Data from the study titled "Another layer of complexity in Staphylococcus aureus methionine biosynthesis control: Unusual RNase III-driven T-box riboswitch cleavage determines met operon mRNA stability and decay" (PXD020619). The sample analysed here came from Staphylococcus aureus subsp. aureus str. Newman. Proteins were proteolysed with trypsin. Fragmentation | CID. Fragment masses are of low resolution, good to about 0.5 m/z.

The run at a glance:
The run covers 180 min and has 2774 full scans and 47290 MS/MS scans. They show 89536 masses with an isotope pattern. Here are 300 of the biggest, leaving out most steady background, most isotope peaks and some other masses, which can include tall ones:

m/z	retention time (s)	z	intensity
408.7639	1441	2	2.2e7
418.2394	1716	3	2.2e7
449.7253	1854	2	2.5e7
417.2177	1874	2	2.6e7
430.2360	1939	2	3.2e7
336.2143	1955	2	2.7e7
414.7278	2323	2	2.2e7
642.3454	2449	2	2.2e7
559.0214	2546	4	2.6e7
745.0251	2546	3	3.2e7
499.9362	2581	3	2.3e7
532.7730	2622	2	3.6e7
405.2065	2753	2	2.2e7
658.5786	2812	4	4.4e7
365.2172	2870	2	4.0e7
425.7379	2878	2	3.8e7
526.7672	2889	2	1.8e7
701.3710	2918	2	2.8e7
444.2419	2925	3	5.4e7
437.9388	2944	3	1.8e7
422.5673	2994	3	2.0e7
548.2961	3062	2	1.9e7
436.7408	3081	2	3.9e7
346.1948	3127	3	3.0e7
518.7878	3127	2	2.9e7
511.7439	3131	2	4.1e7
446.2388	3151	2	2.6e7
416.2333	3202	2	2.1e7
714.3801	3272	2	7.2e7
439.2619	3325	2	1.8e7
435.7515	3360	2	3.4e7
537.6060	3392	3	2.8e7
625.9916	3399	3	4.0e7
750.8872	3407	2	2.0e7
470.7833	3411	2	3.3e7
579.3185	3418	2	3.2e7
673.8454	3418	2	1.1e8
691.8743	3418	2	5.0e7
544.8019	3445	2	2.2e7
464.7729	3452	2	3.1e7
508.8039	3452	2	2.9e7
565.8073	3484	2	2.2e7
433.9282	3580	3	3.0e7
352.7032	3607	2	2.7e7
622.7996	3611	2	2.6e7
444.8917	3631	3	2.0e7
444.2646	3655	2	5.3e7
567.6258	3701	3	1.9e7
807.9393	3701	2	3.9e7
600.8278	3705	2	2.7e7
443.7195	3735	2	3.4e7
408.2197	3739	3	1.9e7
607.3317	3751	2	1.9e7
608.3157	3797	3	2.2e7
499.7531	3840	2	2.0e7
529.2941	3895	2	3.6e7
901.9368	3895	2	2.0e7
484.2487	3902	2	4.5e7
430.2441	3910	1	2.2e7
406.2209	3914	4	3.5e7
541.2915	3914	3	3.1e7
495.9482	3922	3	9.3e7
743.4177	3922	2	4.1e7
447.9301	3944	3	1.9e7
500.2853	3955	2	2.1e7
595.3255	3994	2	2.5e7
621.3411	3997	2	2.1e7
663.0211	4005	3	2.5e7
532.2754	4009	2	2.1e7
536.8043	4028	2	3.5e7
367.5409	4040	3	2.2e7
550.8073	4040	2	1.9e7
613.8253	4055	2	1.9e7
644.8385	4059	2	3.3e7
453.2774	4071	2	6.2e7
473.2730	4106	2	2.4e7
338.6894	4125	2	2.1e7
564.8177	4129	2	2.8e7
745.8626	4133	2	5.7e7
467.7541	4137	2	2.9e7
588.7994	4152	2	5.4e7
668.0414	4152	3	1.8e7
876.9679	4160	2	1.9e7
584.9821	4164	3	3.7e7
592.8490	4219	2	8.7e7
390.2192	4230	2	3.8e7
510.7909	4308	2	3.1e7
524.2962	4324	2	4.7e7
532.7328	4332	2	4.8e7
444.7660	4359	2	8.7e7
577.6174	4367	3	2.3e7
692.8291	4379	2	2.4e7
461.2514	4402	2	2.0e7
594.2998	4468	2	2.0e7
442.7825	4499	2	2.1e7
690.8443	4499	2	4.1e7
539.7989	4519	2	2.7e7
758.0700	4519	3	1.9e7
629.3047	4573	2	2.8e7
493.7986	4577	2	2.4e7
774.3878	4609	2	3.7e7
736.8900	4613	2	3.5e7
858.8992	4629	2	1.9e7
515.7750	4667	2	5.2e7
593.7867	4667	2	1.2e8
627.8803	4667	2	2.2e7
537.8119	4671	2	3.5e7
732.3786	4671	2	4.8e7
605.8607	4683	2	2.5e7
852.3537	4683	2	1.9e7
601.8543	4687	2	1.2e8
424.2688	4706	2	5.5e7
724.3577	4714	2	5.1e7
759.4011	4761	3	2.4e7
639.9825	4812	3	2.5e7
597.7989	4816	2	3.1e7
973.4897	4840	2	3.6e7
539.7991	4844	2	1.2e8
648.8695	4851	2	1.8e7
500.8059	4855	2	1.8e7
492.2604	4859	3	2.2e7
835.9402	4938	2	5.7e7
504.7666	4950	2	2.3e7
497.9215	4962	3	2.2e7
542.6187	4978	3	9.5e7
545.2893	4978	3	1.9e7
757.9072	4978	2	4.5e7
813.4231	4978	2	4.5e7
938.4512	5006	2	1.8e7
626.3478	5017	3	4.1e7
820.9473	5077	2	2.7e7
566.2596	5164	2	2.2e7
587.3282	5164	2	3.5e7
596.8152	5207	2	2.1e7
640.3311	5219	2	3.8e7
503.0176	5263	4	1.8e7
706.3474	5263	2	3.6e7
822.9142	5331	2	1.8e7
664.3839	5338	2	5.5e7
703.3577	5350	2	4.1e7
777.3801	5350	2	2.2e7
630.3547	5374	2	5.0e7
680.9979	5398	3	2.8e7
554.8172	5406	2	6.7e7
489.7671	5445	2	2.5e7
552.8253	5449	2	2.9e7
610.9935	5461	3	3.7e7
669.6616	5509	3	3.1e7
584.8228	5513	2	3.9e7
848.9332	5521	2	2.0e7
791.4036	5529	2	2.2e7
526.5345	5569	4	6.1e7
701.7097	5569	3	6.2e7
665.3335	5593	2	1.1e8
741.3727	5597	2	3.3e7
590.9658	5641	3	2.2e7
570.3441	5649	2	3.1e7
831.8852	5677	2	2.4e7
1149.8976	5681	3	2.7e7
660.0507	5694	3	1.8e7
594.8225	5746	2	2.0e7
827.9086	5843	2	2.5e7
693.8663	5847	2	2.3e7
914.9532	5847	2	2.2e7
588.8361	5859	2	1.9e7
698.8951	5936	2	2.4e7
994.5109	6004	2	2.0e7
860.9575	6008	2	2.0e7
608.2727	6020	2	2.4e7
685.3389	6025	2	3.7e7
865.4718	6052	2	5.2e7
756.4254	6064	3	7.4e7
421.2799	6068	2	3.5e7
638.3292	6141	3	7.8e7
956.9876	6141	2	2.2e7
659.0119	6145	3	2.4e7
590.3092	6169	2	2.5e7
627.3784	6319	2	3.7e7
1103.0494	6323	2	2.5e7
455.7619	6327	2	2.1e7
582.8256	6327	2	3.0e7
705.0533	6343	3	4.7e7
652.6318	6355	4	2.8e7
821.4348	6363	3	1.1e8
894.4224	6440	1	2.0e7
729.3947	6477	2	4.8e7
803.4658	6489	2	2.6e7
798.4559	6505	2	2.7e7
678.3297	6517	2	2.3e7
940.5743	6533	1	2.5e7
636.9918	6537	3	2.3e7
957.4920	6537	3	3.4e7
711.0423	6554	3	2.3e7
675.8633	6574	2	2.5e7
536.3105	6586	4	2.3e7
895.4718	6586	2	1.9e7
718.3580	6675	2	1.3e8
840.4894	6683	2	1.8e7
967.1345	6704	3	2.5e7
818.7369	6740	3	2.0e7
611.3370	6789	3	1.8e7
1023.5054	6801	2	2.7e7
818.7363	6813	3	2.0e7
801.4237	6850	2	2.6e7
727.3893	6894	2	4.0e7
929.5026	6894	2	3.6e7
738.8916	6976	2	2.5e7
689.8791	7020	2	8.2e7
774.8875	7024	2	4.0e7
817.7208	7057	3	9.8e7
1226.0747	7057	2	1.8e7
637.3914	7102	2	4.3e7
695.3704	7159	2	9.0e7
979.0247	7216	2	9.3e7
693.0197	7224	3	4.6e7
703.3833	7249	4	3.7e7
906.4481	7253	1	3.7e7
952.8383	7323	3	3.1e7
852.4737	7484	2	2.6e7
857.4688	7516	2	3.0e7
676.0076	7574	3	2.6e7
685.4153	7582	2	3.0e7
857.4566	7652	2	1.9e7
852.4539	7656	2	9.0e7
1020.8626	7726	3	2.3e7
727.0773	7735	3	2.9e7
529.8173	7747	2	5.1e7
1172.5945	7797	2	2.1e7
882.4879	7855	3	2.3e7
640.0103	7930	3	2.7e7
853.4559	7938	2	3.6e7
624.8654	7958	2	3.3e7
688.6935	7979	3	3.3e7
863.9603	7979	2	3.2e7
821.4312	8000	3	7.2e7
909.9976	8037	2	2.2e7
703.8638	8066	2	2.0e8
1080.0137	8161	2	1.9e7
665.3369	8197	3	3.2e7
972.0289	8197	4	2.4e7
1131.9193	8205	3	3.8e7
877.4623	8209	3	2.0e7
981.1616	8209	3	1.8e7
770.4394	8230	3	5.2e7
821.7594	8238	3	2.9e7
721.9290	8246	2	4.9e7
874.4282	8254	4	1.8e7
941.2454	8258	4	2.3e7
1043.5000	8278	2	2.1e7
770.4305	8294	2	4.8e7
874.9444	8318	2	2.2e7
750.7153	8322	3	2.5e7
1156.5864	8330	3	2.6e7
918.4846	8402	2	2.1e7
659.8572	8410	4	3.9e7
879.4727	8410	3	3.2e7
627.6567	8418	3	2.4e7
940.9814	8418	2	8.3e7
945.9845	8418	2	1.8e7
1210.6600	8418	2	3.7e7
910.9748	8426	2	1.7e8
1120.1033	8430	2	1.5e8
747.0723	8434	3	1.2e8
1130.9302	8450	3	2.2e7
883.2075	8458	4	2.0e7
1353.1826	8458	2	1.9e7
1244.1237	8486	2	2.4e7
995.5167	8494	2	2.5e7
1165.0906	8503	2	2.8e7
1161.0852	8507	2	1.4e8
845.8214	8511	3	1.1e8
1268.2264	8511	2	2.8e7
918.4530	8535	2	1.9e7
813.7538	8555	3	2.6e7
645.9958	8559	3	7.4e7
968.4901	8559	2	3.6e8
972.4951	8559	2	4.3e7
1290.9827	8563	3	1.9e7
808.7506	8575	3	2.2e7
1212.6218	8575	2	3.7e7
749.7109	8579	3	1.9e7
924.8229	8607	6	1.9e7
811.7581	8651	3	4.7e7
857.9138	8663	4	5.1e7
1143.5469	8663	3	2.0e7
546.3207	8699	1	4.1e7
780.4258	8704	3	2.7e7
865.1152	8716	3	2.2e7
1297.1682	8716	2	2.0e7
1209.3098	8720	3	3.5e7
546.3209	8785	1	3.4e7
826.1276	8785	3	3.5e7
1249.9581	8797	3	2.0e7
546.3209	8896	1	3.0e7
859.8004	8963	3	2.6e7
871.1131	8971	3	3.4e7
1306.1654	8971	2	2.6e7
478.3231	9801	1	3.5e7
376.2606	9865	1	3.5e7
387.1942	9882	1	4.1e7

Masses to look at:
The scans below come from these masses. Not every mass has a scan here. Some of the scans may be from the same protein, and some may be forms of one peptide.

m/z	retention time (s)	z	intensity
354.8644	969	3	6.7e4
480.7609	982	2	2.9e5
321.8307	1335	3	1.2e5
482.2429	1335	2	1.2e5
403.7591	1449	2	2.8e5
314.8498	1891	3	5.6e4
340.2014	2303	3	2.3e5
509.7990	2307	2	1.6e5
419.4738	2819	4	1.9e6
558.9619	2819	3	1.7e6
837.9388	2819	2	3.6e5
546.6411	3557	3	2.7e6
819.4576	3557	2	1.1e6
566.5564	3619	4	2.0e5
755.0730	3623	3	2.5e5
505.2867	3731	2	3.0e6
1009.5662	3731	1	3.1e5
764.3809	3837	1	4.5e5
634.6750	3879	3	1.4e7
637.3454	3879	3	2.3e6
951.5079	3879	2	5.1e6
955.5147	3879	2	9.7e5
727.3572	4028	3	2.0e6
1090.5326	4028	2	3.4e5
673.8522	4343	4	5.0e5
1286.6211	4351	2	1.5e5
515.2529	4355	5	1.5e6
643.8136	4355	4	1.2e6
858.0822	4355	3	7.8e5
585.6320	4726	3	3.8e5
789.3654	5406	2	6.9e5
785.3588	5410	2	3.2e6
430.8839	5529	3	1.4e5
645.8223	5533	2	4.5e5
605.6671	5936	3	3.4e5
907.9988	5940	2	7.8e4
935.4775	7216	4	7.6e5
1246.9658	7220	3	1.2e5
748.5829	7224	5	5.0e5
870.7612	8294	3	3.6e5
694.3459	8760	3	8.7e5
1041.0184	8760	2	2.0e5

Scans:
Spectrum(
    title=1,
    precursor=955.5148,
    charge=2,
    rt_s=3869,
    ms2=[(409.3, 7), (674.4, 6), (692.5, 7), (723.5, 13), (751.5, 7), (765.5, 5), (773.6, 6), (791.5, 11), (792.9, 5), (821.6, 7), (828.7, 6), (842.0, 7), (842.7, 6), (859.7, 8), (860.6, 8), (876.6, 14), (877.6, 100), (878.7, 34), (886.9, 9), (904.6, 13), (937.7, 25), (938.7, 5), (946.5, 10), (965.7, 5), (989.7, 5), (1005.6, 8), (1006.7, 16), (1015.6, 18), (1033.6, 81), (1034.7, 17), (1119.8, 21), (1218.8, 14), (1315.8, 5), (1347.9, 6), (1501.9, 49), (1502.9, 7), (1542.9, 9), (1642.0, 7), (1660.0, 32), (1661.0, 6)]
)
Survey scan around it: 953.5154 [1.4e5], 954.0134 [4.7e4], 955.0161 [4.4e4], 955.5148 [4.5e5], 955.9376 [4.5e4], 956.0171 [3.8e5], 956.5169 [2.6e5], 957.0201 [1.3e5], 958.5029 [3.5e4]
Best candidate: HIGTPGEVLEPGQQVNVK[+8.0142] (prob. 99%)
Protein: Small ribosomal subunit protein bS1 (rpsA, Q99U14)
Ion assignments: 409.3 [b4] | 674.4 [b7-H2O] | 692.5 [b7] | 723.5 [y6] | 751.5 [y14^2] | 773.6 [b8-H2O] | 791.5 [b8] | 821.6 [y16-H2O^2] | 859.7 [y8-H2O] | 860.6 [y8-NH3] | 876.6 [a9] | 877.6 [y8] | 878.7 [y8 13C] | 904.6 [b9] | 946.5 [precursor-H2O^2] | 989.7 [y9-NH3] | 1005.6 [a10] | 1006.7 [y9] | 1015.6 [b10-H2O] | 1033.6 [b10] | 1034.7 [b10 13C] | 1119.8 [y10] | 1218.8 [y11] | 1315.8 [b13] | 1347.9 [y12] | 1501.9 [y14] | 1502.9 [y14 13C] | 1542.9 [b15] | 1642.0 [y16-H2O] | 1660.0 [y16] | 1661.0 [y16 13C]

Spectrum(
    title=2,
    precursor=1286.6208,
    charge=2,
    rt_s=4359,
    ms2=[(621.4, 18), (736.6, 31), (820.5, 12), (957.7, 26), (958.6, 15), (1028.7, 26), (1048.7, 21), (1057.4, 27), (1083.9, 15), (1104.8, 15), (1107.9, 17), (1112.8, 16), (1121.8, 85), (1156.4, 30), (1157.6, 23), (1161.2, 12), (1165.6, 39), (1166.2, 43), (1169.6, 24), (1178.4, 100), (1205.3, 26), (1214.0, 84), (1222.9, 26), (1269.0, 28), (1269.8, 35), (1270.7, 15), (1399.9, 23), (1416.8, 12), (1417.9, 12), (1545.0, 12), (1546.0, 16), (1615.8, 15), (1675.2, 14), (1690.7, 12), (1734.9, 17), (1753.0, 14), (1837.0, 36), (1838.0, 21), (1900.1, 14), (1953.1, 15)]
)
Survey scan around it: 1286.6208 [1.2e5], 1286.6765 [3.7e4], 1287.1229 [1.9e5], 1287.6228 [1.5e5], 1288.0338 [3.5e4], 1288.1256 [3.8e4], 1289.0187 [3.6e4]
Best candidate: LEGAHLDYEKENSEHFNVEIAK (prob. 99%)
Protein: DNA-directed RNA polymerase subunit epsilon (rpoY, Q931U1)
Ion assignments: 621.4 [b6] | 736.6 [b7] | 820.5 [y7] | 957.7 [y8] | 958.6 [y8 13C] | 1028.7 [b9] | 1057.4 [b18^2] | 1121.8 [b19^2] | 1165.6 [y20^2] | 1178.4 [b20^2] | 1214.0 [b21^2] | 1269.8 [y11-H2O] | 1399.9 [b12] | 1416.8 [y12] | 1417.9 [y12 13C] | 1545.0 [y13] | 1615.8 [b14] | 1734.9 [b15-H2O] | 1753.0 [b15] | 1837.0 [y15] | 1838.0 [y15 13C] | 1900.1 [b16]

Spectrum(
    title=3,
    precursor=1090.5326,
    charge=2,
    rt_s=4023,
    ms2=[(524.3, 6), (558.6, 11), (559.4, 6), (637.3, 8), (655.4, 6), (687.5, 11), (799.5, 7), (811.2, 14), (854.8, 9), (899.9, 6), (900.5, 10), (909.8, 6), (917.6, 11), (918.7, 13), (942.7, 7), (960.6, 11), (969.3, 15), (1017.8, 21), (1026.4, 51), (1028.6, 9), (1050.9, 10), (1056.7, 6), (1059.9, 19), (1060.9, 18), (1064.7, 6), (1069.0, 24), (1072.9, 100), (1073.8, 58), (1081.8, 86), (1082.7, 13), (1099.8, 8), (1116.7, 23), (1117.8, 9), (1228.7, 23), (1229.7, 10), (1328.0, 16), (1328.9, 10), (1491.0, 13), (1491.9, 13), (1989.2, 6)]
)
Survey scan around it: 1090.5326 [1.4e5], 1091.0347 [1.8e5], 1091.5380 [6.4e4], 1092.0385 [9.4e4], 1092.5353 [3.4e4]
Best candidate: ENTQSLYVEAQTEEQVRR (prob. 99%)
Protein: DNA-directed RNA polymerase subunit epsilon (rpoY, Q931U1)
Ion assignments: 558.6 [y4] | 655.4 [b6-H2O] | 687.5 [y5] | 799.5 [y6-NH3] | 811.2 [y13^2] | 854.8 [y14^2] | 900.5 [y7-NH3] | 909.8 [y15-H2O^2] | 917.6 [y7] | 918.7 [y15^2 or b8-NH3] | 969.3 [y16^2] | 1026.4 [y17^2] | 1028.6 [y8-NH3] | 1064.7 [b9] | 1081.8 [precursor-H2O^2] | 1116.7 [y9] | 1117.8 [y9 13C] | 1228.7 [y10-NH3] | 1229.7 [y10-NH3 13C] | 1491.0 [y12-NH3] | 1491.9 [y12-NH3 13C] | 1989.2 [b17-NH3]

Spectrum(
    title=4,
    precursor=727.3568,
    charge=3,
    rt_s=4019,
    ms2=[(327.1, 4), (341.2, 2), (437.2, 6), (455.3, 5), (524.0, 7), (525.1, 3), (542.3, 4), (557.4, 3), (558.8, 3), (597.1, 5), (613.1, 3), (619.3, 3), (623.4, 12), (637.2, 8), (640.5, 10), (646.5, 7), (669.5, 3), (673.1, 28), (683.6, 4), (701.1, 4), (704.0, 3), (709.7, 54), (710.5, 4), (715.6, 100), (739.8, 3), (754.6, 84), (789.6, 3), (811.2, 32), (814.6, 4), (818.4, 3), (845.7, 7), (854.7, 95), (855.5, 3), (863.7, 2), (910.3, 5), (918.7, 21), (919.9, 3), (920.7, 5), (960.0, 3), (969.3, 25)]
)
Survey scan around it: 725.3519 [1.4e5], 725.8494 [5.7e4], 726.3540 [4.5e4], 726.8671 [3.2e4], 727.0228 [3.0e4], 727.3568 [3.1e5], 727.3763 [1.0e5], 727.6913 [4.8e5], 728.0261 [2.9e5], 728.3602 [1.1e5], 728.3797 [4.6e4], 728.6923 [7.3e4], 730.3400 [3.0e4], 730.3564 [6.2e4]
Same neutral mass as scan 3, at another charge and at about the same time. Shared peaks include that scan's y13^2, y14^2 and y16^2.
Best candidate: ENTQSLYVEAQTEEQVRR (prob. 90%)
Protein: DNA-directed RNA polymerase subunit epsilon (rpoY, Q931U1)
Ion assignments: 327.1 [b3-H2O] | 455.3 [b4-H2O] | 542.3 [b5-H2O] | 558.8 [y9^2] | 623.4 [y10^2 or b11-H2O^2] | 640.5 [y16-H2O^3] | 673.1 [y11^2] | 754.6 [y12^2] | 811.2 [y13^2] | 818.4 [b7-H2O] | 854.7 [y14^2] | 918.7 [y15^2] | 969.3 [y16^2]

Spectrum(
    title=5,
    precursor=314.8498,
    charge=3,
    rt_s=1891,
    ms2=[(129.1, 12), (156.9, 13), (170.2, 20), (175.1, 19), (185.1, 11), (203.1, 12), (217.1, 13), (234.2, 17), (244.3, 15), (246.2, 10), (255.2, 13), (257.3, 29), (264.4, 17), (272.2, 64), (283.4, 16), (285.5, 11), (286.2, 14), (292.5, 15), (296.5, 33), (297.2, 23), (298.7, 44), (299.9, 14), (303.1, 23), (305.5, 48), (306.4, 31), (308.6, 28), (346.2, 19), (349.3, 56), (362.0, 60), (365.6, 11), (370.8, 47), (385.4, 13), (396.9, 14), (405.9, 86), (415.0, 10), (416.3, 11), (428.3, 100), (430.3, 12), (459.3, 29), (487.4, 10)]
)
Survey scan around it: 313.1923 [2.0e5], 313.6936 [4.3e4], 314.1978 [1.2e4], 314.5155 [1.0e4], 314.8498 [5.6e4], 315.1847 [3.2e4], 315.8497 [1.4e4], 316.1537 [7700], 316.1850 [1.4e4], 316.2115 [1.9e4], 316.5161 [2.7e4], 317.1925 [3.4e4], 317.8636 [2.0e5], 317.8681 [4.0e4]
Best candidate: SDQVKIPR (prob. 99%)
Protein: Redox-sensing transcriptional repressor Rex (rex, A6QIP3)
Ion assignments: 175.1 [y1 or a2] | 203.1 [b2] | 257.3 [y4^2] | 272.2 [y2] | 303.1 [a3] | 370.8 [y6^2] | 385.4 [y3] | 428.3 [y7^2] | 430.3 [b4]

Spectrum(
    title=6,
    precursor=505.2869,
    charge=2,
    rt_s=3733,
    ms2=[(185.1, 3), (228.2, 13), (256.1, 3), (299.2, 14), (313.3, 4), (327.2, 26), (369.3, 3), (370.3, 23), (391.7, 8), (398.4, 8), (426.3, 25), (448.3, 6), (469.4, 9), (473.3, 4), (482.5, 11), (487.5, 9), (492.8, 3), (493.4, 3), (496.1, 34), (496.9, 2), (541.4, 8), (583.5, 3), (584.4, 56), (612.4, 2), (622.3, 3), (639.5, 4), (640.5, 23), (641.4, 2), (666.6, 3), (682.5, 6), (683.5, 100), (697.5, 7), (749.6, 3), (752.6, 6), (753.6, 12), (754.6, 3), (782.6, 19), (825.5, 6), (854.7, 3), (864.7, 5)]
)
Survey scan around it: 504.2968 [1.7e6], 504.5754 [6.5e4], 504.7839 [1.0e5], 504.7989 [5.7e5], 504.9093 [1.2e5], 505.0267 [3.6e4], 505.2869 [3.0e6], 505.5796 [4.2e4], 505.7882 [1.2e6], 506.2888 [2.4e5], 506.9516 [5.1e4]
Best candidate: GGLVVDVGQR[+10.0083] (prob. 99%)
Protein: Small ribosomal subunit protein bS1 (rpsA, Q99U14)
Ion assignments: 185.1 [y1] | 228.2 [b3] | 299.2 [a4] | 313.3 [y2] | 327.2 [b4] | 370.3 [y3] | 398.4 [a5] | 426.3 [b5] | 448.3 [y8^2] | 469.4 [y4] | 496.1 [precursor-H2O^2] | 541.4 [b6] | 584.4 [y5] | 612.4 [a7] | 640.5 [b7] | 641.4 [b7 13C] | 683.5 [y6] | 697.5 [b8] | 782.6 [y7] | 825.5 [b9]

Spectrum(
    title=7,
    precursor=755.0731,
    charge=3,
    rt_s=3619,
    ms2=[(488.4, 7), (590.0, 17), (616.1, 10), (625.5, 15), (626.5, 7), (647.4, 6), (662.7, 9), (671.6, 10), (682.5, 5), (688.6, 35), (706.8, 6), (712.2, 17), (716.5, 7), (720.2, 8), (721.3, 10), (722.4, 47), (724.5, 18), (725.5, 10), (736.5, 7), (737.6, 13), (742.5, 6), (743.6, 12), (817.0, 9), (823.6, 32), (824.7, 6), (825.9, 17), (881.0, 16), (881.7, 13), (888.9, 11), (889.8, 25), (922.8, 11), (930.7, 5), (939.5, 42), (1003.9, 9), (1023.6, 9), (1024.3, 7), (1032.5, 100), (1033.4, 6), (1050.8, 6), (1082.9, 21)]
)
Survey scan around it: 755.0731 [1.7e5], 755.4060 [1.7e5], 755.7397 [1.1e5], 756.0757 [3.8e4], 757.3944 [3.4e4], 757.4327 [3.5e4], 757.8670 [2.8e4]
Best candidate: VTGEVQQVEDKQVVVHINGGK (prob. 99%)
Protein: Small ribosomal subunit protein bS1 (rpsA, Q99U14)
Ion assignments: 488.4 [y5] | 590.0 [y11^2] | 625.5 [y6] | 626.5 [y6 13C] | 647.4 [y12^2] | 671.6 [b12^2] | 688.6 [y19^3] | 712.2 [y13^2 or b13-H2O^2] | 721.3 [b13^2] | 722.4 [y20^3] | 724.5 [y7] | 725.5 [y7 13C] | 742.5 [b7] | 823.6 [y8] | 824.7 [y8 13C] | 825.9 [y15^2] | 888.9 [b16^2] | 889.8 [y16^2] | 922.8 [y9] | 939.5 [y17^2] | 1003.9 [y18^2] | 1032.5 [y19^2] | 1050.8 [y10] | 1082.9 [y20^2]

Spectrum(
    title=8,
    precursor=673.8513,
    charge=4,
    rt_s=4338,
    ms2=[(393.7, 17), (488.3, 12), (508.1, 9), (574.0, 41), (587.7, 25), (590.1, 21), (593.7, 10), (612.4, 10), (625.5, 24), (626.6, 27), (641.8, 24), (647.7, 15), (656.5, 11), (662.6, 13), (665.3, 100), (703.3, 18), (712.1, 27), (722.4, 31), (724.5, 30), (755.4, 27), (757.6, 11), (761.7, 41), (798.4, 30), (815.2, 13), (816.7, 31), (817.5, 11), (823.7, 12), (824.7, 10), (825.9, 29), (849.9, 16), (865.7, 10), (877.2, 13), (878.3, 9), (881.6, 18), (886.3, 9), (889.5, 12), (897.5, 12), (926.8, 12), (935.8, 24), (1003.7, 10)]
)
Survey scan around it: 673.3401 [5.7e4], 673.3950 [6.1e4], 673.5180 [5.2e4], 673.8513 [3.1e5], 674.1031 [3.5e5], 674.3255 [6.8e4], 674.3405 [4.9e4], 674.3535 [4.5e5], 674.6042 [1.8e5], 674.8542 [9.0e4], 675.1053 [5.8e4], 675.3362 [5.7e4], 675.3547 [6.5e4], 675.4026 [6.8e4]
Compared with scan 7, the neutral mass is about 429.18 Da heavier. Recurring here: scan 7's y7, y8, y11^2, y12^2, y15^2, y16^2, y18^2 and y20^3. Shifted by that mass, divided by the ion's charge: that scan's b12^2 to 886.3 (b16^2 here), b13^2 to 935.8 (b17^2 here).
Best candidate: EGDKVTGEVQQVEDKQVVVHINGGK (prob. 99%)
Protein: Small ribosomal subunit protein bS1 (rpsA, Q99U14)
Ion assignments: 488.3 [y5] | 590.1 [y11^2] | 593.7 [y16^3] | 612.4 [b6-H2O] | 625.5 [y6] | 647.7 [y12^2] | 712.1 [y13^2] | 722.4 [y20^3] | 724.5 [y7] | 755.4 [y21^3] | 761.7 [y14^2] | 816.7 [b8 or y15-H2O^2] | 823.7 [y8] | 825.9 [y15^2] | 877.2 [b16-H2O^2] | 886.3 [b16^2] | 889.5 [y16^2] | 897.5 [b9-H2O] | 926.8 [b17-H2O^2] | 935.8 [b17^2] | 1003.7 [y18^2]

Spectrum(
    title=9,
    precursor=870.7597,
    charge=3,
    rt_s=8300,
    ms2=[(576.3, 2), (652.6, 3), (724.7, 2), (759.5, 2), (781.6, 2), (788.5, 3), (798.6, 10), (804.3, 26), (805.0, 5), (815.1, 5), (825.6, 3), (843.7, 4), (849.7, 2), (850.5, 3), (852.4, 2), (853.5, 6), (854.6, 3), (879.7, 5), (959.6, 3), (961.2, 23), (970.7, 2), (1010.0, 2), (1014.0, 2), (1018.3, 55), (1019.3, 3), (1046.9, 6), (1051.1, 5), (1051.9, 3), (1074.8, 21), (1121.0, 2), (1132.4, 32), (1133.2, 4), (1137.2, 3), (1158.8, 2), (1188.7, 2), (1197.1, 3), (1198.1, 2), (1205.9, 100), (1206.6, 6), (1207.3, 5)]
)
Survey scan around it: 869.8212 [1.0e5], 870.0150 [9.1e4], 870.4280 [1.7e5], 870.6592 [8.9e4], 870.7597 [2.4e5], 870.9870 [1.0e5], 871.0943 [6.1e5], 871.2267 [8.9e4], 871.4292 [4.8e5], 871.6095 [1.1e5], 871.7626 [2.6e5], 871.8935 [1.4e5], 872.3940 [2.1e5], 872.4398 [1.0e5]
Best candidate: SIFDINYEDLEIVDYESHPAIK (prob. 90%)
Protein: Thymidylate synthase (thyA, A6QGX8)
Ion assignments: 576.3 [b5] | 652.6 [y6] | 804.3 [y20^3] | 815.1 [y14^2] | 853.5 [b7] | 854.6 [b7 13C] | 879.7 [y15^2] | 961.2 [y16^2] | 1018.3 [y17^2] | 1074.8 [y18^2] | 1132.4 [y19^2] | 1205.9 [y20^2]

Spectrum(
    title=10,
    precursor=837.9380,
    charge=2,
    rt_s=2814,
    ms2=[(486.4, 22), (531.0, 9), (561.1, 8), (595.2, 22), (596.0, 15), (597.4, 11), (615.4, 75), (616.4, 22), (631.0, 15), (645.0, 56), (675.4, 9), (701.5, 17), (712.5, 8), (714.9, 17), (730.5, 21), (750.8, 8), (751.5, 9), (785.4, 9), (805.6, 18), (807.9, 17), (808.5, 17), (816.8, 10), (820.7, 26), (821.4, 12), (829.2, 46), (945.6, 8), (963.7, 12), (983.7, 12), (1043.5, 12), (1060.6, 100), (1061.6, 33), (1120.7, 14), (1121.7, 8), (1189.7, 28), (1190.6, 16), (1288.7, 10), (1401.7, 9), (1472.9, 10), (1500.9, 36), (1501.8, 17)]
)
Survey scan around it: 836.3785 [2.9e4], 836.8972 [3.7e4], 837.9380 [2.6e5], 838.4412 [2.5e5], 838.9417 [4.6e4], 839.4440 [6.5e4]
Best candidate: VFYQHNRDEVIVR (prob. 99%)
Protein: DNA-directed RNA polymerase subunit epsilon (rpoY, Q931U1)
Ion assignments: 486.4 [y4] | 531.0 [b8^2] | 597.4 [y5-H2O] | 615.4 [y5] | 616.4 [y5 13C] | 645.0 [b10^2] | 675.4 [b5] | 701.5 [b11^2] | 712.5 [y6-H2O] | 714.9 [y11^2] | 730.5 [y6] | 829.2 [precursor-H2O^2] | 945.6 [b7] | 983.7 [y8-NH3] | 1043.5 [b8-NH3] | 1060.6 [b8] | 1061.6 [b8 13C] | 1120.7 [y9-NH3] | 1121.7 [y9-NH3 13C] | 1189.7 [b9] | 1190.6 [b9 13C] | 1288.7 [b10] | 1401.7 [b11] | 1500.9 [b12] | 1501.8 [b12 13C]

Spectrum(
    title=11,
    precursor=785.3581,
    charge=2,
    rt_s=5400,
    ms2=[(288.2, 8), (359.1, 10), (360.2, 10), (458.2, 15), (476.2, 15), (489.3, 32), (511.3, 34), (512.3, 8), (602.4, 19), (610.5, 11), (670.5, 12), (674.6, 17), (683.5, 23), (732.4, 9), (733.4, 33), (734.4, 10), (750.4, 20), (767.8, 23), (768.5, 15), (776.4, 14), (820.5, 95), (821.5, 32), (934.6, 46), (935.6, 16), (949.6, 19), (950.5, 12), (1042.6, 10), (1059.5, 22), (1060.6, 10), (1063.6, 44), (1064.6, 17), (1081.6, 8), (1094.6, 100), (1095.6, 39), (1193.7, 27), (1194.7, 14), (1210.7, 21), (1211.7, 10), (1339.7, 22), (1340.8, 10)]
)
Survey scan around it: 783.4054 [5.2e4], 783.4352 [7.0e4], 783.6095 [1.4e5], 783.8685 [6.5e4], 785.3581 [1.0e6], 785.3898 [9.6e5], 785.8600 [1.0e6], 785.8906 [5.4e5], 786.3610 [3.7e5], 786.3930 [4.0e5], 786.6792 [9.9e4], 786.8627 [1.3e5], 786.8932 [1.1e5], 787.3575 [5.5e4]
Best candidate: TEEFNESMINDIK (prob. 99%)
Protein: Small ribosomal subunit protein bS1 (rpsA, Q99U14)
Ion assignments: 360.2 [b3] | 489.3 [y4 or b4-H2O] | 602.4 [y5] | 670.5 [y11^2] | 732.4 [b6-H2O] | 733.4 [y6] | 734.4 [y6 13C] | 750.4 [b6] | 776.4 [precursor-H2O^2] | 820.5 [y7] | 821.5 [y7 13C] | 949.6 [y8] | 950.5 [y8 13C] | 1063.6 [y9] | 1064.6 [y9 13C] | 1081.6 [b9] | 1210.7 [y10] | 1211.7 [y10 13C] | 1339.7 [y11] | 1340.8 [y11 13C]

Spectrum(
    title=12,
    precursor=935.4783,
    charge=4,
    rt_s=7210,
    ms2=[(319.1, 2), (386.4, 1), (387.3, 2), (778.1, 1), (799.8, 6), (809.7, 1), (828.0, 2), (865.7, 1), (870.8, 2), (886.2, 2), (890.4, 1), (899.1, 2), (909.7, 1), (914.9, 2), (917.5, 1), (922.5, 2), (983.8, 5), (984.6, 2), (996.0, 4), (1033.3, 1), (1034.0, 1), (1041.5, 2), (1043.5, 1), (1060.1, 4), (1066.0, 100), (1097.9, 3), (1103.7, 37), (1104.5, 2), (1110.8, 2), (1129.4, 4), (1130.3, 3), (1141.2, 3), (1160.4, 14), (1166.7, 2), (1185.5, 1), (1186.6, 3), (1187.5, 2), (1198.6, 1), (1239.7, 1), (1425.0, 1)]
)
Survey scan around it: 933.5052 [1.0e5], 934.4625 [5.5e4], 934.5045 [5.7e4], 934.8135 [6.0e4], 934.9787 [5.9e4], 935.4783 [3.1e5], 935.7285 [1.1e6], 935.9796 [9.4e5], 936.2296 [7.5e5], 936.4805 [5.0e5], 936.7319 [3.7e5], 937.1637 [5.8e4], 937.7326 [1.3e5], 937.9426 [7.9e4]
Best candidate: FNGIIPISQLSTHHIDSPSEVVKEGDEVEAYVTK (prob. 90%)
Protein: Small ribosomal subunit protein bS1 (rpsA, Q99U14)
Ion assignments: 983.8 [y18^2] | 1066.0 [y29^3] | 1103.7 [y30^3] | 1141.2 [y31^3] | 1160.4 [y32^3] | 1186.6 [b22^2]

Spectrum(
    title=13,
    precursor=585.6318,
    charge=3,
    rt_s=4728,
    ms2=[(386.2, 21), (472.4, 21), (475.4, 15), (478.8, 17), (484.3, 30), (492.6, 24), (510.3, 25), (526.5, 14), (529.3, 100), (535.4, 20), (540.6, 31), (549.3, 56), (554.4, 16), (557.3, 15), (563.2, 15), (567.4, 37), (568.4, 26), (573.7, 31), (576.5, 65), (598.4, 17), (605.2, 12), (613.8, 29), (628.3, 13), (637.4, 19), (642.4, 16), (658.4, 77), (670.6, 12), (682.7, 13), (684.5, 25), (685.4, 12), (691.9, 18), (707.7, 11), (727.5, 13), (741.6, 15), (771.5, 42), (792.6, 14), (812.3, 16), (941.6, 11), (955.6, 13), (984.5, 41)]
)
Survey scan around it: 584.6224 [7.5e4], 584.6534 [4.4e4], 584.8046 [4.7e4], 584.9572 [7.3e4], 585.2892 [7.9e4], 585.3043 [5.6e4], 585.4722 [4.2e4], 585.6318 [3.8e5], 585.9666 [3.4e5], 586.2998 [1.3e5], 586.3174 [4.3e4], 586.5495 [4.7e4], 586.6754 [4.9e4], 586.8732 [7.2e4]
Best candidate: [+57.0215]-GQFHENDVIEGVVVR (prob. 20%); GQFH[+57.0215]ENDVIEGVVVR (prob. 15%)
Protein: Small ribosomal subunit protein bS1 (rpsA, Q99U14), if the peptide is right
Ion assignments under the best match: 472.4 [y4] | 510.3 [b4-NH3] | 529.3 [y5] | 549.3 [b9^2] | 613.8 [b10^2] | 628.3 [a5] | 642.4 [b11^2] | 658.4 [y6] | 691.9 [b12^2] | 741.6 [b13^2] | 771.5 [y7] | 984.5 [b8]

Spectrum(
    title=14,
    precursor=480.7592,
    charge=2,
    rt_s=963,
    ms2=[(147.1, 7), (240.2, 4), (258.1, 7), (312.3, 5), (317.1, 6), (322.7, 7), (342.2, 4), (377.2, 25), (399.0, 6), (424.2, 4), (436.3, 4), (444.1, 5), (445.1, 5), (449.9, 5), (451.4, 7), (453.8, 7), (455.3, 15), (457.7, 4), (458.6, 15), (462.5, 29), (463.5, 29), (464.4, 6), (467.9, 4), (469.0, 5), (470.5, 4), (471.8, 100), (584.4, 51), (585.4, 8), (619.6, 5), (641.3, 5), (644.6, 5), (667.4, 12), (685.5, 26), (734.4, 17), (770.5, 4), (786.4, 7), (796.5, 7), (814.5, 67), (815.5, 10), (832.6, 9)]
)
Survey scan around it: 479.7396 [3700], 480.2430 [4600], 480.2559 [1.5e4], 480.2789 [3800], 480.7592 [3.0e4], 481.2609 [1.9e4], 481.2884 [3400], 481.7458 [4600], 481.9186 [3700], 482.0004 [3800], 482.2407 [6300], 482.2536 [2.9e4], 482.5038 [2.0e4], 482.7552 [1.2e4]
Best candidate: [+57.0215]-RQLETEK (prob. 50%)
Protein: Small ribosomal subunit protein bS1 (rpsA, Q99U14), if the peptide is right
Ion assignments: 147.1 [y1] | 258.1 [y2-H2O] | 342.2 [b2] | 377.2 [y3] | 455.3 [b3] | 471.8 [precursor-H2O^2] | 584.4 [b4] | 585.4 [b4 13C] | 619.6 [y5] | 667.4 [b5-H2O] | 685.5 [b5] | 786.4 [a6] | 796.5 [b6-H2O] | 814.5 [b6] | 815.5 [b6 13C]

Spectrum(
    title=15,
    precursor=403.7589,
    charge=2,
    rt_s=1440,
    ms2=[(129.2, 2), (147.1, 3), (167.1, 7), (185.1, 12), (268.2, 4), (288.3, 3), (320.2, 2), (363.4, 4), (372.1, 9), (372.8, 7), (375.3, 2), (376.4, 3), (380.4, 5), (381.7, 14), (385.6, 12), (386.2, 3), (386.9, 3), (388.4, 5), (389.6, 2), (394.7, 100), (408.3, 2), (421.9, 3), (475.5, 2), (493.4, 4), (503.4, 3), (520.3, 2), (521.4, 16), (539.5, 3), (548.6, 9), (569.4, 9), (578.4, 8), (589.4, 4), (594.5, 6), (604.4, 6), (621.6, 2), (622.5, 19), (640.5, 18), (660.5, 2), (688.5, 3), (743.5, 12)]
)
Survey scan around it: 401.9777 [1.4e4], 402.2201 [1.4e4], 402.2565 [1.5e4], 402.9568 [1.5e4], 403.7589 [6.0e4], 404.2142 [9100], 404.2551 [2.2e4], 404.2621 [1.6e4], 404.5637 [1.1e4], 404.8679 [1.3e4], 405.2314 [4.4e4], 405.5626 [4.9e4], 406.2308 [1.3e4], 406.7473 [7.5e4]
Best candidate: R[+10.0083]AGLLTR[+10.0083] (prob. 99%)
Protein: Small ribosomal subunit protein uS9 (rpsI, A6QJ59)
Ion assignments: 167.1 [y1-H2O] | 185.1 [y1] | 268.2 [y2-H2O] | 394.7 [precursor-H2O^2] | 408.3 [b4] | 493.4 [a5] | 503.4 [b5-H2O] | 521.4 [b5] | 569.4 [y5] | 594.5 [a6] | 604.4 [b6-H2O] | 622.5 [b6] | 640.5 [y6]

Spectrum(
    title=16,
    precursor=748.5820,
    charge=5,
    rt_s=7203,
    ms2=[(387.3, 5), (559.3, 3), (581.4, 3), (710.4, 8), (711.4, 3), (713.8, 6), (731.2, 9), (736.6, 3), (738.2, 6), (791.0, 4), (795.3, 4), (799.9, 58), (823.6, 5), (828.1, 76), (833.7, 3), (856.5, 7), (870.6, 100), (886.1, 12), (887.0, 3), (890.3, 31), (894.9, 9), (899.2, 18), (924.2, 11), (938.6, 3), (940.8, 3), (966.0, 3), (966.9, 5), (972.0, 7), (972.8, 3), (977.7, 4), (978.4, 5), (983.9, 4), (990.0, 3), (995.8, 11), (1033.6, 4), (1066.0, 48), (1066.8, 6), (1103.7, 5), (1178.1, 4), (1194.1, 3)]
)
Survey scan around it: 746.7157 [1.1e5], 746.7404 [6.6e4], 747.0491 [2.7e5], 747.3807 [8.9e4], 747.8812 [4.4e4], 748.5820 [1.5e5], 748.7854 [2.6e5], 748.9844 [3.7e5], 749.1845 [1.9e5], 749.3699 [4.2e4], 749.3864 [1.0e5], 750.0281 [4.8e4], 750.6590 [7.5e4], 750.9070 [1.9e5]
Best candidate: FNGIIPISQLSTHHIDSPSEVVKEGDEVEAYVTK (prob. 90%)
Protein: Small ribosomal subunit protein bS1 (rpsA, Q99U14)
Ion assignments: 581.4 [y5] | 710.4 [y6] | 711.4 [y6 13C] | 886.1 [y24^3] | 924.2 [y25^3] | 938.6 [y8] | 995.8 [y27^3] | 1066.0 [y29^3]

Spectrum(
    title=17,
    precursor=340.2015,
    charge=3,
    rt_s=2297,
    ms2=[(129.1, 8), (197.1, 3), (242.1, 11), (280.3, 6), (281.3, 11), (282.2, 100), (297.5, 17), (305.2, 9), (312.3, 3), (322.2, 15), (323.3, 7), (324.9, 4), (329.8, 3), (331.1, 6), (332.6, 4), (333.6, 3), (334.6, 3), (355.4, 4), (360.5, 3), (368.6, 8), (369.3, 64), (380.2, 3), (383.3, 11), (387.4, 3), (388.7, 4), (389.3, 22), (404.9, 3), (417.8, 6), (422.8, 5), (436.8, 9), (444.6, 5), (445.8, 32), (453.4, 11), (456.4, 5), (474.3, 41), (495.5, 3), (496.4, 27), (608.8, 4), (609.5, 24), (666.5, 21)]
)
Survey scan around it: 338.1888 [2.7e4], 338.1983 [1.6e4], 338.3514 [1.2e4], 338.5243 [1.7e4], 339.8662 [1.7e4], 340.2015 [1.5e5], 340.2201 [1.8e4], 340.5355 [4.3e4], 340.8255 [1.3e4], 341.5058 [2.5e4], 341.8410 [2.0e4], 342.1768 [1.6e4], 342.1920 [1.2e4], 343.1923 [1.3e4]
Best candidate: AGLLTR[+10.0083]DPR[+10.0083] (prob. 99%)
Protein: Small ribosomal subunit protein uS9 (rpsI, A6QJ59)
Ion assignments: 129.1 [b2] | 242.1 [b3] | 282.2 [y2] | 355.4 [b4] | 369.3 [b7^2] | 389.3 [y6^2] | 417.8 [b8^2] | 436.8 [y7-H2O^2] | 445.8 [y7^2] | 456.4 [b5] | 474.3 [y8^2]

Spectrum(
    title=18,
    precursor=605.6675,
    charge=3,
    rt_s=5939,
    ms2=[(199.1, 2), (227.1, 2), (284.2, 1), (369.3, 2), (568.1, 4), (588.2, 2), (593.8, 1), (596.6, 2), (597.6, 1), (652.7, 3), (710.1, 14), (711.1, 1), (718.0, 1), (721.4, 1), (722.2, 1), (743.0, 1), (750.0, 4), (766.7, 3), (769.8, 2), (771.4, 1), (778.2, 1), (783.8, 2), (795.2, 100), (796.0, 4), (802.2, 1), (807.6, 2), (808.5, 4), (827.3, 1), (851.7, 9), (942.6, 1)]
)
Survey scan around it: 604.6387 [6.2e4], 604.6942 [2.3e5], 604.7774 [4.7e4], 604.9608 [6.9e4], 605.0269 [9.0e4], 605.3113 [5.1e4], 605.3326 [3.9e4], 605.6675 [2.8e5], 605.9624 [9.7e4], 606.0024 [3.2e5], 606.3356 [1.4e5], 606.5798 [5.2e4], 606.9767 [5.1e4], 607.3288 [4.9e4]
Best candidate: ILGIDEENERVSLSIK (prob. 99%)
Protein: Small ribosomal subunit protein bS1 (rpsA, Q99U14)
Ion assignments: 227.1 [b2] | 568.1 [y15^3] | 588.2 [y10^2] | 652.7 [y11^2] | 710.1 [y12^2] | 766.7 [y13^2] | 795.2 [y14^2] | 851.7 [y15^2]

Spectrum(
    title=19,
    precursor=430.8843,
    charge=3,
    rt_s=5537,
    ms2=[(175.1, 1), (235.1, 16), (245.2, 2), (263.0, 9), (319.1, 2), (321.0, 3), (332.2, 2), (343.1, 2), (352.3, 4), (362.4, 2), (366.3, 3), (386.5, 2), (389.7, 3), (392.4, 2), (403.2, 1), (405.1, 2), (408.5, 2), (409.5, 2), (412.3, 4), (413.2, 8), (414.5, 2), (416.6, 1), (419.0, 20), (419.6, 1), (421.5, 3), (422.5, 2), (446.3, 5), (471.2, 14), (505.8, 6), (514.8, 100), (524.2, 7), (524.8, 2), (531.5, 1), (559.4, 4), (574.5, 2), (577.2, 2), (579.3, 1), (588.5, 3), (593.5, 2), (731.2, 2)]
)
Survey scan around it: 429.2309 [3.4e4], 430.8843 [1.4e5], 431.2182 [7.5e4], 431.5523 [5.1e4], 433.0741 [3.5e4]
Best candidate: DFSYFGELGKK (prob. 99%)
Protein: Redox-sensing transcriptional repressor Rex (rex, A6QIP3)
Ion assignments: 235.1 [a2] | 263.0 [b2] | 332.2 [y3] | 389.7 [y7^2] | 471.2 [y8^2 or b8-H2O^2] | 514.8 [y9^2] | 574.5 [y5] | 588.5 [y10^2]

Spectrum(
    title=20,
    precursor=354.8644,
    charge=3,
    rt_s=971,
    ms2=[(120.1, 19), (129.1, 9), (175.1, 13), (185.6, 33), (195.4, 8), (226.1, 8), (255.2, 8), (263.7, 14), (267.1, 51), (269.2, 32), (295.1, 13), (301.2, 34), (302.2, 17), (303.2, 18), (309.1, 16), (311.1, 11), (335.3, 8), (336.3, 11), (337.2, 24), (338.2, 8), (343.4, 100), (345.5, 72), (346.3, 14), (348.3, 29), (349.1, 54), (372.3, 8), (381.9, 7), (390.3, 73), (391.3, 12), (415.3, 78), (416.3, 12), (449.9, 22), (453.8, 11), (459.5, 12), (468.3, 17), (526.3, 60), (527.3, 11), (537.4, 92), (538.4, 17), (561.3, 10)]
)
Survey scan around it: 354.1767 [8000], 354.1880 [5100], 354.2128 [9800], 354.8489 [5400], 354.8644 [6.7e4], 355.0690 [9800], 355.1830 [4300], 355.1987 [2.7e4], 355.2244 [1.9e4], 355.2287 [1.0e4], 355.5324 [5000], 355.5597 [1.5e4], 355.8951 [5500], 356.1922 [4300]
Best candidate: [+57.0215]-RSPQFSKR (prob. 65%)
Protein: Small ribosomal subunit protein uS9 (rpsI, A6QJ59), if the peptide is right
Ion assignments: 120.1 [immonium F] | 175.1 [y1] | 263.7 [b4^2] | 269.2 [y4^2] | 301.2 [b2] | 303.2 [y2] | 337.2 [b5^2] | 349.1 [precursor-H2O^3] | 381.9 [y6^2] | 390.3 [y3] | 391.3 [y3 13C] | 526.3 [b4] | 527.3 [b4 13C] | 537.4 [y4] | 538.4 [y4 13C]

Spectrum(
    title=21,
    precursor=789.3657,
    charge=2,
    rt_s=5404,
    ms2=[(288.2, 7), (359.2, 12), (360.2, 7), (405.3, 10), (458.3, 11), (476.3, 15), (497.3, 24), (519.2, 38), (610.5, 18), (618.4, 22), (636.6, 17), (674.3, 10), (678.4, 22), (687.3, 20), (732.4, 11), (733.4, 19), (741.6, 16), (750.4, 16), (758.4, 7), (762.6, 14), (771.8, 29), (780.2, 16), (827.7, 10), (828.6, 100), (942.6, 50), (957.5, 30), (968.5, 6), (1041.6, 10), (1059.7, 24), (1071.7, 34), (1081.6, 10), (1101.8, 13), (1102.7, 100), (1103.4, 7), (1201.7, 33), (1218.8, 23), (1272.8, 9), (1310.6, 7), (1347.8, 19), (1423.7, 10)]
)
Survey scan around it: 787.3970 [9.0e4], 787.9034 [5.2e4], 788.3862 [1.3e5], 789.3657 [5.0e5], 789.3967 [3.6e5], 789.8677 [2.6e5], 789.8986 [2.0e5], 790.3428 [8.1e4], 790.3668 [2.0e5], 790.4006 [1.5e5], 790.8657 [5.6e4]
Compared with scan 11, the neutral mass is about 8.02 Da heavier. Shared peaks include scan 11's b6 and b9. Moved by the same mass: scan 11's y5 to 610.5, y6 to 741.6, y7 to 828.6, y8 to 957.5, y9 to 1071.7.
Best candidate: TEEFNESMINDIK[+8.0142] (prob. 99%)
Protein: Small ribosomal subunit protein bS1 (rpsA, Q99U14)
Ion assignments: 497.3 [y4] | 610.5 [y5] | 674.3 [y11^2] | 732.4 [b6-H2O] | 733.4 [b6-NH3] | 741.6 [y6] | 750.4 [b6] | 828.6 [y7] | 957.5 [y8] | 968.5 [b8] | 1071.7 [y9] | 1081.6 [b9] | 1201.7 [y10-NH3] | 1218.8 [y10] | 1310.6 [b11] | 1347.8 [y11] | 1423.7 [b12]

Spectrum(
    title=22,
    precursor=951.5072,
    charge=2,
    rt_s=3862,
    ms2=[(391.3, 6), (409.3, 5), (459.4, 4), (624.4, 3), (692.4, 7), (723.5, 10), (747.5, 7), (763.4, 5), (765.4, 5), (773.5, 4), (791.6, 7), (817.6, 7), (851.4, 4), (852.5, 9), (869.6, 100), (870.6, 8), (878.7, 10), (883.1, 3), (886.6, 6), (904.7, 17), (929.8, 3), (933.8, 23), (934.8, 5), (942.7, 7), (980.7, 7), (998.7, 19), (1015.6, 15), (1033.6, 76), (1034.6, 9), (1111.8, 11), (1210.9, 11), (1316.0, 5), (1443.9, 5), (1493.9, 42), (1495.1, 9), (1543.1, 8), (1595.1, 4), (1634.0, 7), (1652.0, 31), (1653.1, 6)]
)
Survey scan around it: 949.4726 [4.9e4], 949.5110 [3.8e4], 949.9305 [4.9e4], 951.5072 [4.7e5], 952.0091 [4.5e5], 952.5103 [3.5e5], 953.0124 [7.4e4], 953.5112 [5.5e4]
Compared with scan 1, this peptide measures about 8.02 Da lighter. The peaks in common include scan 1's b4, b7, b8, b9, b10, b13 and b15. Shifted by that mass: that scan's y8 to 869.6, y9 to 998.7, y10 to 1111.8, y11 to 1210.9, y14 to 1493.9.
Best candidate: HIGTPGEVLEPGQQVNVK (prob. 99%)
Protein: Small ribosomal subunit protein bS1 (rpsA, Q99U14)
Ion assignments: 391.3 [b4-H2O] | 409.3 [b4] | 459.4 [y4] | 692.4 [b7] | 747.5 [y14^2] | 773.5 [b8-H2O] | 791.6 [b8] | 817.6 [y16-H2O^2] | 852.5 [y8-NH3] | 869.6 [y8] | 870.6 [y8 13C] | 878.7 [b17^2] | 883.1 [y17^2] | 886.6 [b9-H2O] | 904.7 [b9] | 942.7 [precursor-H2O^2] | 980.7 [y9-H2O] | 998.7 [y9] | 1015.6 [b10-H2O] | 1033.6 [b10] | 1034.6 [b10 13C] | 1111.8 [y10] | 1210.9 [y11] | 1316.0 [b13] | 1443.9 [b14] | 1493.9 [y14] | 1495.1 [y14 13C] | 1543.1 [b15] | 1595.1 [y15] | 1634.0 [y16-H2O] | 1652.0 [y16] | 1653.1 [y16 13C]

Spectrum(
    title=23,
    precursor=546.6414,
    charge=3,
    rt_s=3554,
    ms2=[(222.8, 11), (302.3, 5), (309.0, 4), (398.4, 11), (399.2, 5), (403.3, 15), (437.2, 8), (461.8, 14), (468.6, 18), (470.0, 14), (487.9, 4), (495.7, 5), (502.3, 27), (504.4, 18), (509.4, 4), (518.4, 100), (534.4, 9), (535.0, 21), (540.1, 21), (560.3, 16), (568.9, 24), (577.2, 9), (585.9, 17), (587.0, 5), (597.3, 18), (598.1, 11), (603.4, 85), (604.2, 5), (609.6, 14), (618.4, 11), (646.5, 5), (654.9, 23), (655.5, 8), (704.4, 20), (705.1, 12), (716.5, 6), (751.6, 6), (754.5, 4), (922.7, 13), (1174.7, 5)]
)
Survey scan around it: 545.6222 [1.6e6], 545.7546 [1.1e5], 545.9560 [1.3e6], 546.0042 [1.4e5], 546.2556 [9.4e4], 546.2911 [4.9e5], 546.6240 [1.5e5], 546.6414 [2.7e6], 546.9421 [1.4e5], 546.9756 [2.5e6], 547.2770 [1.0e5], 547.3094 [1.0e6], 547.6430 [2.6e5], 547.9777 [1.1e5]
Best candidate: VRLVPGEGNITVNNR (prob. 90%)
Protein: Small ribosomal subunit protein uS9 (rpsI, A6QJ59)
Ion assignments: 302.3 [y5^2] | 403.3 [y3] | 461.8 [b9^2] | 502.3 [y4] | 518.4 [b10^2] | 568.9 [b11^2] | 585.9 [y11^2] | 603.4 [y5] | 604.2 [y5 13C] | 609.6 [b12-H2O^2] | 618.4 [b12^2] | 716.5 [y6] | 751.6 [b7]

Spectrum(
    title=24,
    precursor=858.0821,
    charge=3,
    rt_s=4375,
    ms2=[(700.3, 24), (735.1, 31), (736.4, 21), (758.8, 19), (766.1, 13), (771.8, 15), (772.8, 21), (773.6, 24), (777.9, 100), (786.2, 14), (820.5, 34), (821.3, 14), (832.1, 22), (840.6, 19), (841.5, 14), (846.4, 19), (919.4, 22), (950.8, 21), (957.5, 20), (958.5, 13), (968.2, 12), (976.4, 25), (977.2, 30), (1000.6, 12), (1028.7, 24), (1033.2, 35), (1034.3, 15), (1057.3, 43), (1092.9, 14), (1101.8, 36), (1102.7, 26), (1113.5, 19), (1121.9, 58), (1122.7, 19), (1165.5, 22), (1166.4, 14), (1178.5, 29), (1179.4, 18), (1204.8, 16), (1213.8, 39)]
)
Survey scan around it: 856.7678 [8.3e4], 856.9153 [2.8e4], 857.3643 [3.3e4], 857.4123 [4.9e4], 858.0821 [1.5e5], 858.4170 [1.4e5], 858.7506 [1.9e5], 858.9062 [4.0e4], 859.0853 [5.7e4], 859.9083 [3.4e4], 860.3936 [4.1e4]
Same neutral mass as scan 2, at another charge and at about the same time. Recurring here: that scan's b9, b18^2, b19^2, b20^2, b21^2, y7, y8 and y20^2.
Best candidate: LEGAHLDYEKENSEHFNVEIAK (prob. 99%)
Protein: DNA-directed RNA polymerase subunit epsilon (rpoY, Q931U1)
Ion assignments: 735.1 [y18^3 or b13-H2O^2] | 736.4 [b7] | 772.8 [y13^2] | 777.9 [y20^3] | 820.5 [y7] | 821.3 [y7 13C] | 919.4 [y15^2] | 950.8 [b16^2] | 957.5 [y8] | 958.5 [y8 13C] | 976.4 [y16^2] | 1028.7 [b9] | 1033.2 [y17^2] | 1057.3 [b18^2] | 1101.8 [y18^2] | 1121.9 [b19^2] | 1165.5 [y20^2] | 1178.5 [b20^2] | 1204.8 [b21-H2O^2] | 1213.8 [b21^2]

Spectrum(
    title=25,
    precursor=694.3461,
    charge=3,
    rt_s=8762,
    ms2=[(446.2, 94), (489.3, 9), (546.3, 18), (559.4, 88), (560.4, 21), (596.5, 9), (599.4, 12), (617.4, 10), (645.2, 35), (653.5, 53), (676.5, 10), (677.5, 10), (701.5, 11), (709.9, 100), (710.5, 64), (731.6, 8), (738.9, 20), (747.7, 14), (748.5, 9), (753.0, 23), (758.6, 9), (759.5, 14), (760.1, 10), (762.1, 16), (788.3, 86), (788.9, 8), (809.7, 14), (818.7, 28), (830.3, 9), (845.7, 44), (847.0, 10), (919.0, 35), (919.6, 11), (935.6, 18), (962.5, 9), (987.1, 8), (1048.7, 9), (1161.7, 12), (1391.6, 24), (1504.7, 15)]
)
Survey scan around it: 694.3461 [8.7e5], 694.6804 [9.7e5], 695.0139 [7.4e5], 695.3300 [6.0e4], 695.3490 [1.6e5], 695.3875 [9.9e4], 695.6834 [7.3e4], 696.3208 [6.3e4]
Best candidate: EDFDGVLNEFDKIIGVDR (prob. 99%)
Protein: Probable endonuclease 4 (nfo, A6QHA0)
Ion assignments: 446.2 [y4] | 546.3 [b5-H2O] | 559.4 [y5] | 560.4 [y5 13C] | 596.5 [y10^2] | 645.2 [b6-H2O] | 653.5 [y11^2] | 709.9 [y12^2] | 753.0 [b13-H2O^2] | 759.5 [y13^2] | 762.1 [b13^2] | 788.3 [y14^2] | 818.7 [b14^2] | 845.7 [y15^2] | 847.0 [b15^2] | 919.0 [y16^2] | 1391.6 [b12-H2O] | 1504.7 [b13-H2O]

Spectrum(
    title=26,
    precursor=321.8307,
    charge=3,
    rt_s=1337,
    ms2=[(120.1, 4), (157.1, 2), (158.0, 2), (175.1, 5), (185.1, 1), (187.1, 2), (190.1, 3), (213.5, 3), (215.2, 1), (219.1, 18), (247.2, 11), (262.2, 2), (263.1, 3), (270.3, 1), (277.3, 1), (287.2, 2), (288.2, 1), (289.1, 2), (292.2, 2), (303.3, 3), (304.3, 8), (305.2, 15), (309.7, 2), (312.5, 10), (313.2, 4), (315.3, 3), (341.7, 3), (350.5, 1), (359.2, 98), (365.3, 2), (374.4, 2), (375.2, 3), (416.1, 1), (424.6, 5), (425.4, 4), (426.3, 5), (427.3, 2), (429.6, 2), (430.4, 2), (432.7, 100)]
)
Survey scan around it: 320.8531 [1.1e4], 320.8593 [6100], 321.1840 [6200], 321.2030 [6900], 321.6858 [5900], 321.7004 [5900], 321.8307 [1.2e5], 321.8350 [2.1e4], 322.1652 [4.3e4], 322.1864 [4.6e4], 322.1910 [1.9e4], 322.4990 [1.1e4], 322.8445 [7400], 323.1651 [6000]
Best candidate: VFYQHNR (prob. 99%)
Protein: DNA-directed RNA polymerase subunit epsilon (rpoY, Q931U1)
Ion assignments: 120.1 [immonium F] | 175.1 [y1] | 219.1 [a2] | 247.2 [b2] | 359.2 [y5^2] | 426.3 [y3] | 432.7 [y6^2]

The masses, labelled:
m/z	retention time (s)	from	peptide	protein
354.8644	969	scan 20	[+57.0215]-RSPQFSKR (uncertain)	rpsI, if the peptide is right
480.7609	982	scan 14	[+57.0215]-RQLETEK (uncertain)	rpsA, if the peptide is right
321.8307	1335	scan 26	VFYQHNR	rpoY
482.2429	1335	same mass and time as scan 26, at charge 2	VFYQHNR	rpoY
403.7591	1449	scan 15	R[+10.0083]AGLLTR[+10.0083]	rpsI
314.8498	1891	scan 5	SDQVKIPR	rex
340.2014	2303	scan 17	AGLLTR[+10.0083]DPR[+10.0083]	rpsI
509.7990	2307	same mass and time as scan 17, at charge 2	AGLLTR[+10.0083]DPR[+10.0083]	rpsI
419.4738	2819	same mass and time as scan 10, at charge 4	VFYQHNRDEVIVR	rpoY
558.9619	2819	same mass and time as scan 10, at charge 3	VFYQHNRDEVIVR	rpoY
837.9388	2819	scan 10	VFYQHNRDEVIVR	rpoY
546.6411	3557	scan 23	VRLVPGEGNITVNNR	rpsI
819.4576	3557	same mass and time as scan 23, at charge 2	VRLVPGEGNITVNNR	rpsI
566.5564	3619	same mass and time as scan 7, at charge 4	VTGEVQQVEDKQVVVHINGGK	rpsA
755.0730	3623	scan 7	VTGEVQQVEDKQVVVHINGGK	rpsA
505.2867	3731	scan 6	GGLVVDVGQR[+10.0083]	rpsA
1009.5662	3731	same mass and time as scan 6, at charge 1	GGLVVDVGQR[+10.0083]	rpsA
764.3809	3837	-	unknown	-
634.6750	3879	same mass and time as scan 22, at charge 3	HIGTPGEVLEPGQQVNVK	rpsA
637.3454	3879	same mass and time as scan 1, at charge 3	HIGTPGEVLEPGQQVNVK[+8.0142]	rpsA
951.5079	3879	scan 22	HIGTPGEVLEPGQQVNVK	rpsA
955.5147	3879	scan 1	HIGTPGEVLEPGQQVNVK[+8.0142]	rpsA
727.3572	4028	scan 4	ENTQSLYVEAQTEEQVRR	rpoY
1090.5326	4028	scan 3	ENTQSLYVEAQTEEQVRR	rpoY
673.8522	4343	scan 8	EGDKVTGEVQQVEDKQVVVHINGGK	rpsA
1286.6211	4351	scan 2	LEGAHLDYEKENSEHFNVEIAK	rpoY
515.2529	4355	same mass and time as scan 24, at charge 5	LEGAHLDYEKENSEHFNVEIAK	rpoY
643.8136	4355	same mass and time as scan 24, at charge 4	LEGAHLDYEKENSEHFNVEIAK	rpoY
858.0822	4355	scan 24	LEGAHLDYEKENSEHFNVEIAK	rpoY
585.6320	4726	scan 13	[+57.0215]-GQFHENDVIEGVVVR (only a guess)	rpsA, if the peptide is right
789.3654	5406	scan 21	TEEFNESMINDIK[+8.0142]	rpsA
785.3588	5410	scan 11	TEEFNESMINDIK	rpsA
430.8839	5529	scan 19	DFSYFGELGKK	rex
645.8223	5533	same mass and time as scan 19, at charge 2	DFSYFGELGKK	rex
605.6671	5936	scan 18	ILGIDEENERVSLSIK	rpsA
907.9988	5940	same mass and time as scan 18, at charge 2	ILGIDEENERVSLSIK	rpsA
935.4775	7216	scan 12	FNGIIPISQLSTHHIDSPSEVVKEGDEVEAYVTK	rpsA
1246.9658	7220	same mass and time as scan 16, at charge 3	FNGIIPISQLSTHHIDSPSEVVKEGDEVEAYVTK	rpsA
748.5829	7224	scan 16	FNGIIPISQLSTHHIDSPSEVVKEGDEVEAYVTK	rpsA
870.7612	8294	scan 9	SIFDINYEDLEIVDYESHPAIK	thyA
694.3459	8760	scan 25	EDFDGVLNEFDKIIGVDR	nfo
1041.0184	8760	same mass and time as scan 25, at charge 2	EDFDGVLNEFDKIIGVDR	nfo

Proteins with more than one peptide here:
- Scans 1, 6, 7, 8, 11, 12, 16, 18, 21 and 22: 7 peptides of Small ribosomal subunit protein bS1 (rpsA, Q99U14). These scans cover residues 2-73, 121-130 and 315-348 of its 391 residues. Scans 13 and 14 may belong here too.
- Scans 2, 3, 4, 10, 24 and 26: 4 peptides of DNA-directed RNA polymerase subunit epsilon (rpoY, Q931U1). These scans cover residues 6-36 and 51-72 of its 72 residues.
- Scans 5 and 19: 2 peptides of Redox-sensing transcriptional repressor Rex (rex, A6QIP3). These scans cover residues 2-9 and 52-62 of its 211 residues.
- Scans 15, 17 and 23: 3 peptides of Small ribosomal subunit protein uS9 (rpsI, A6QJ59). These scans cover residues 19-33 and 100-109 of its 130 residues. Scan 20 may belong here too.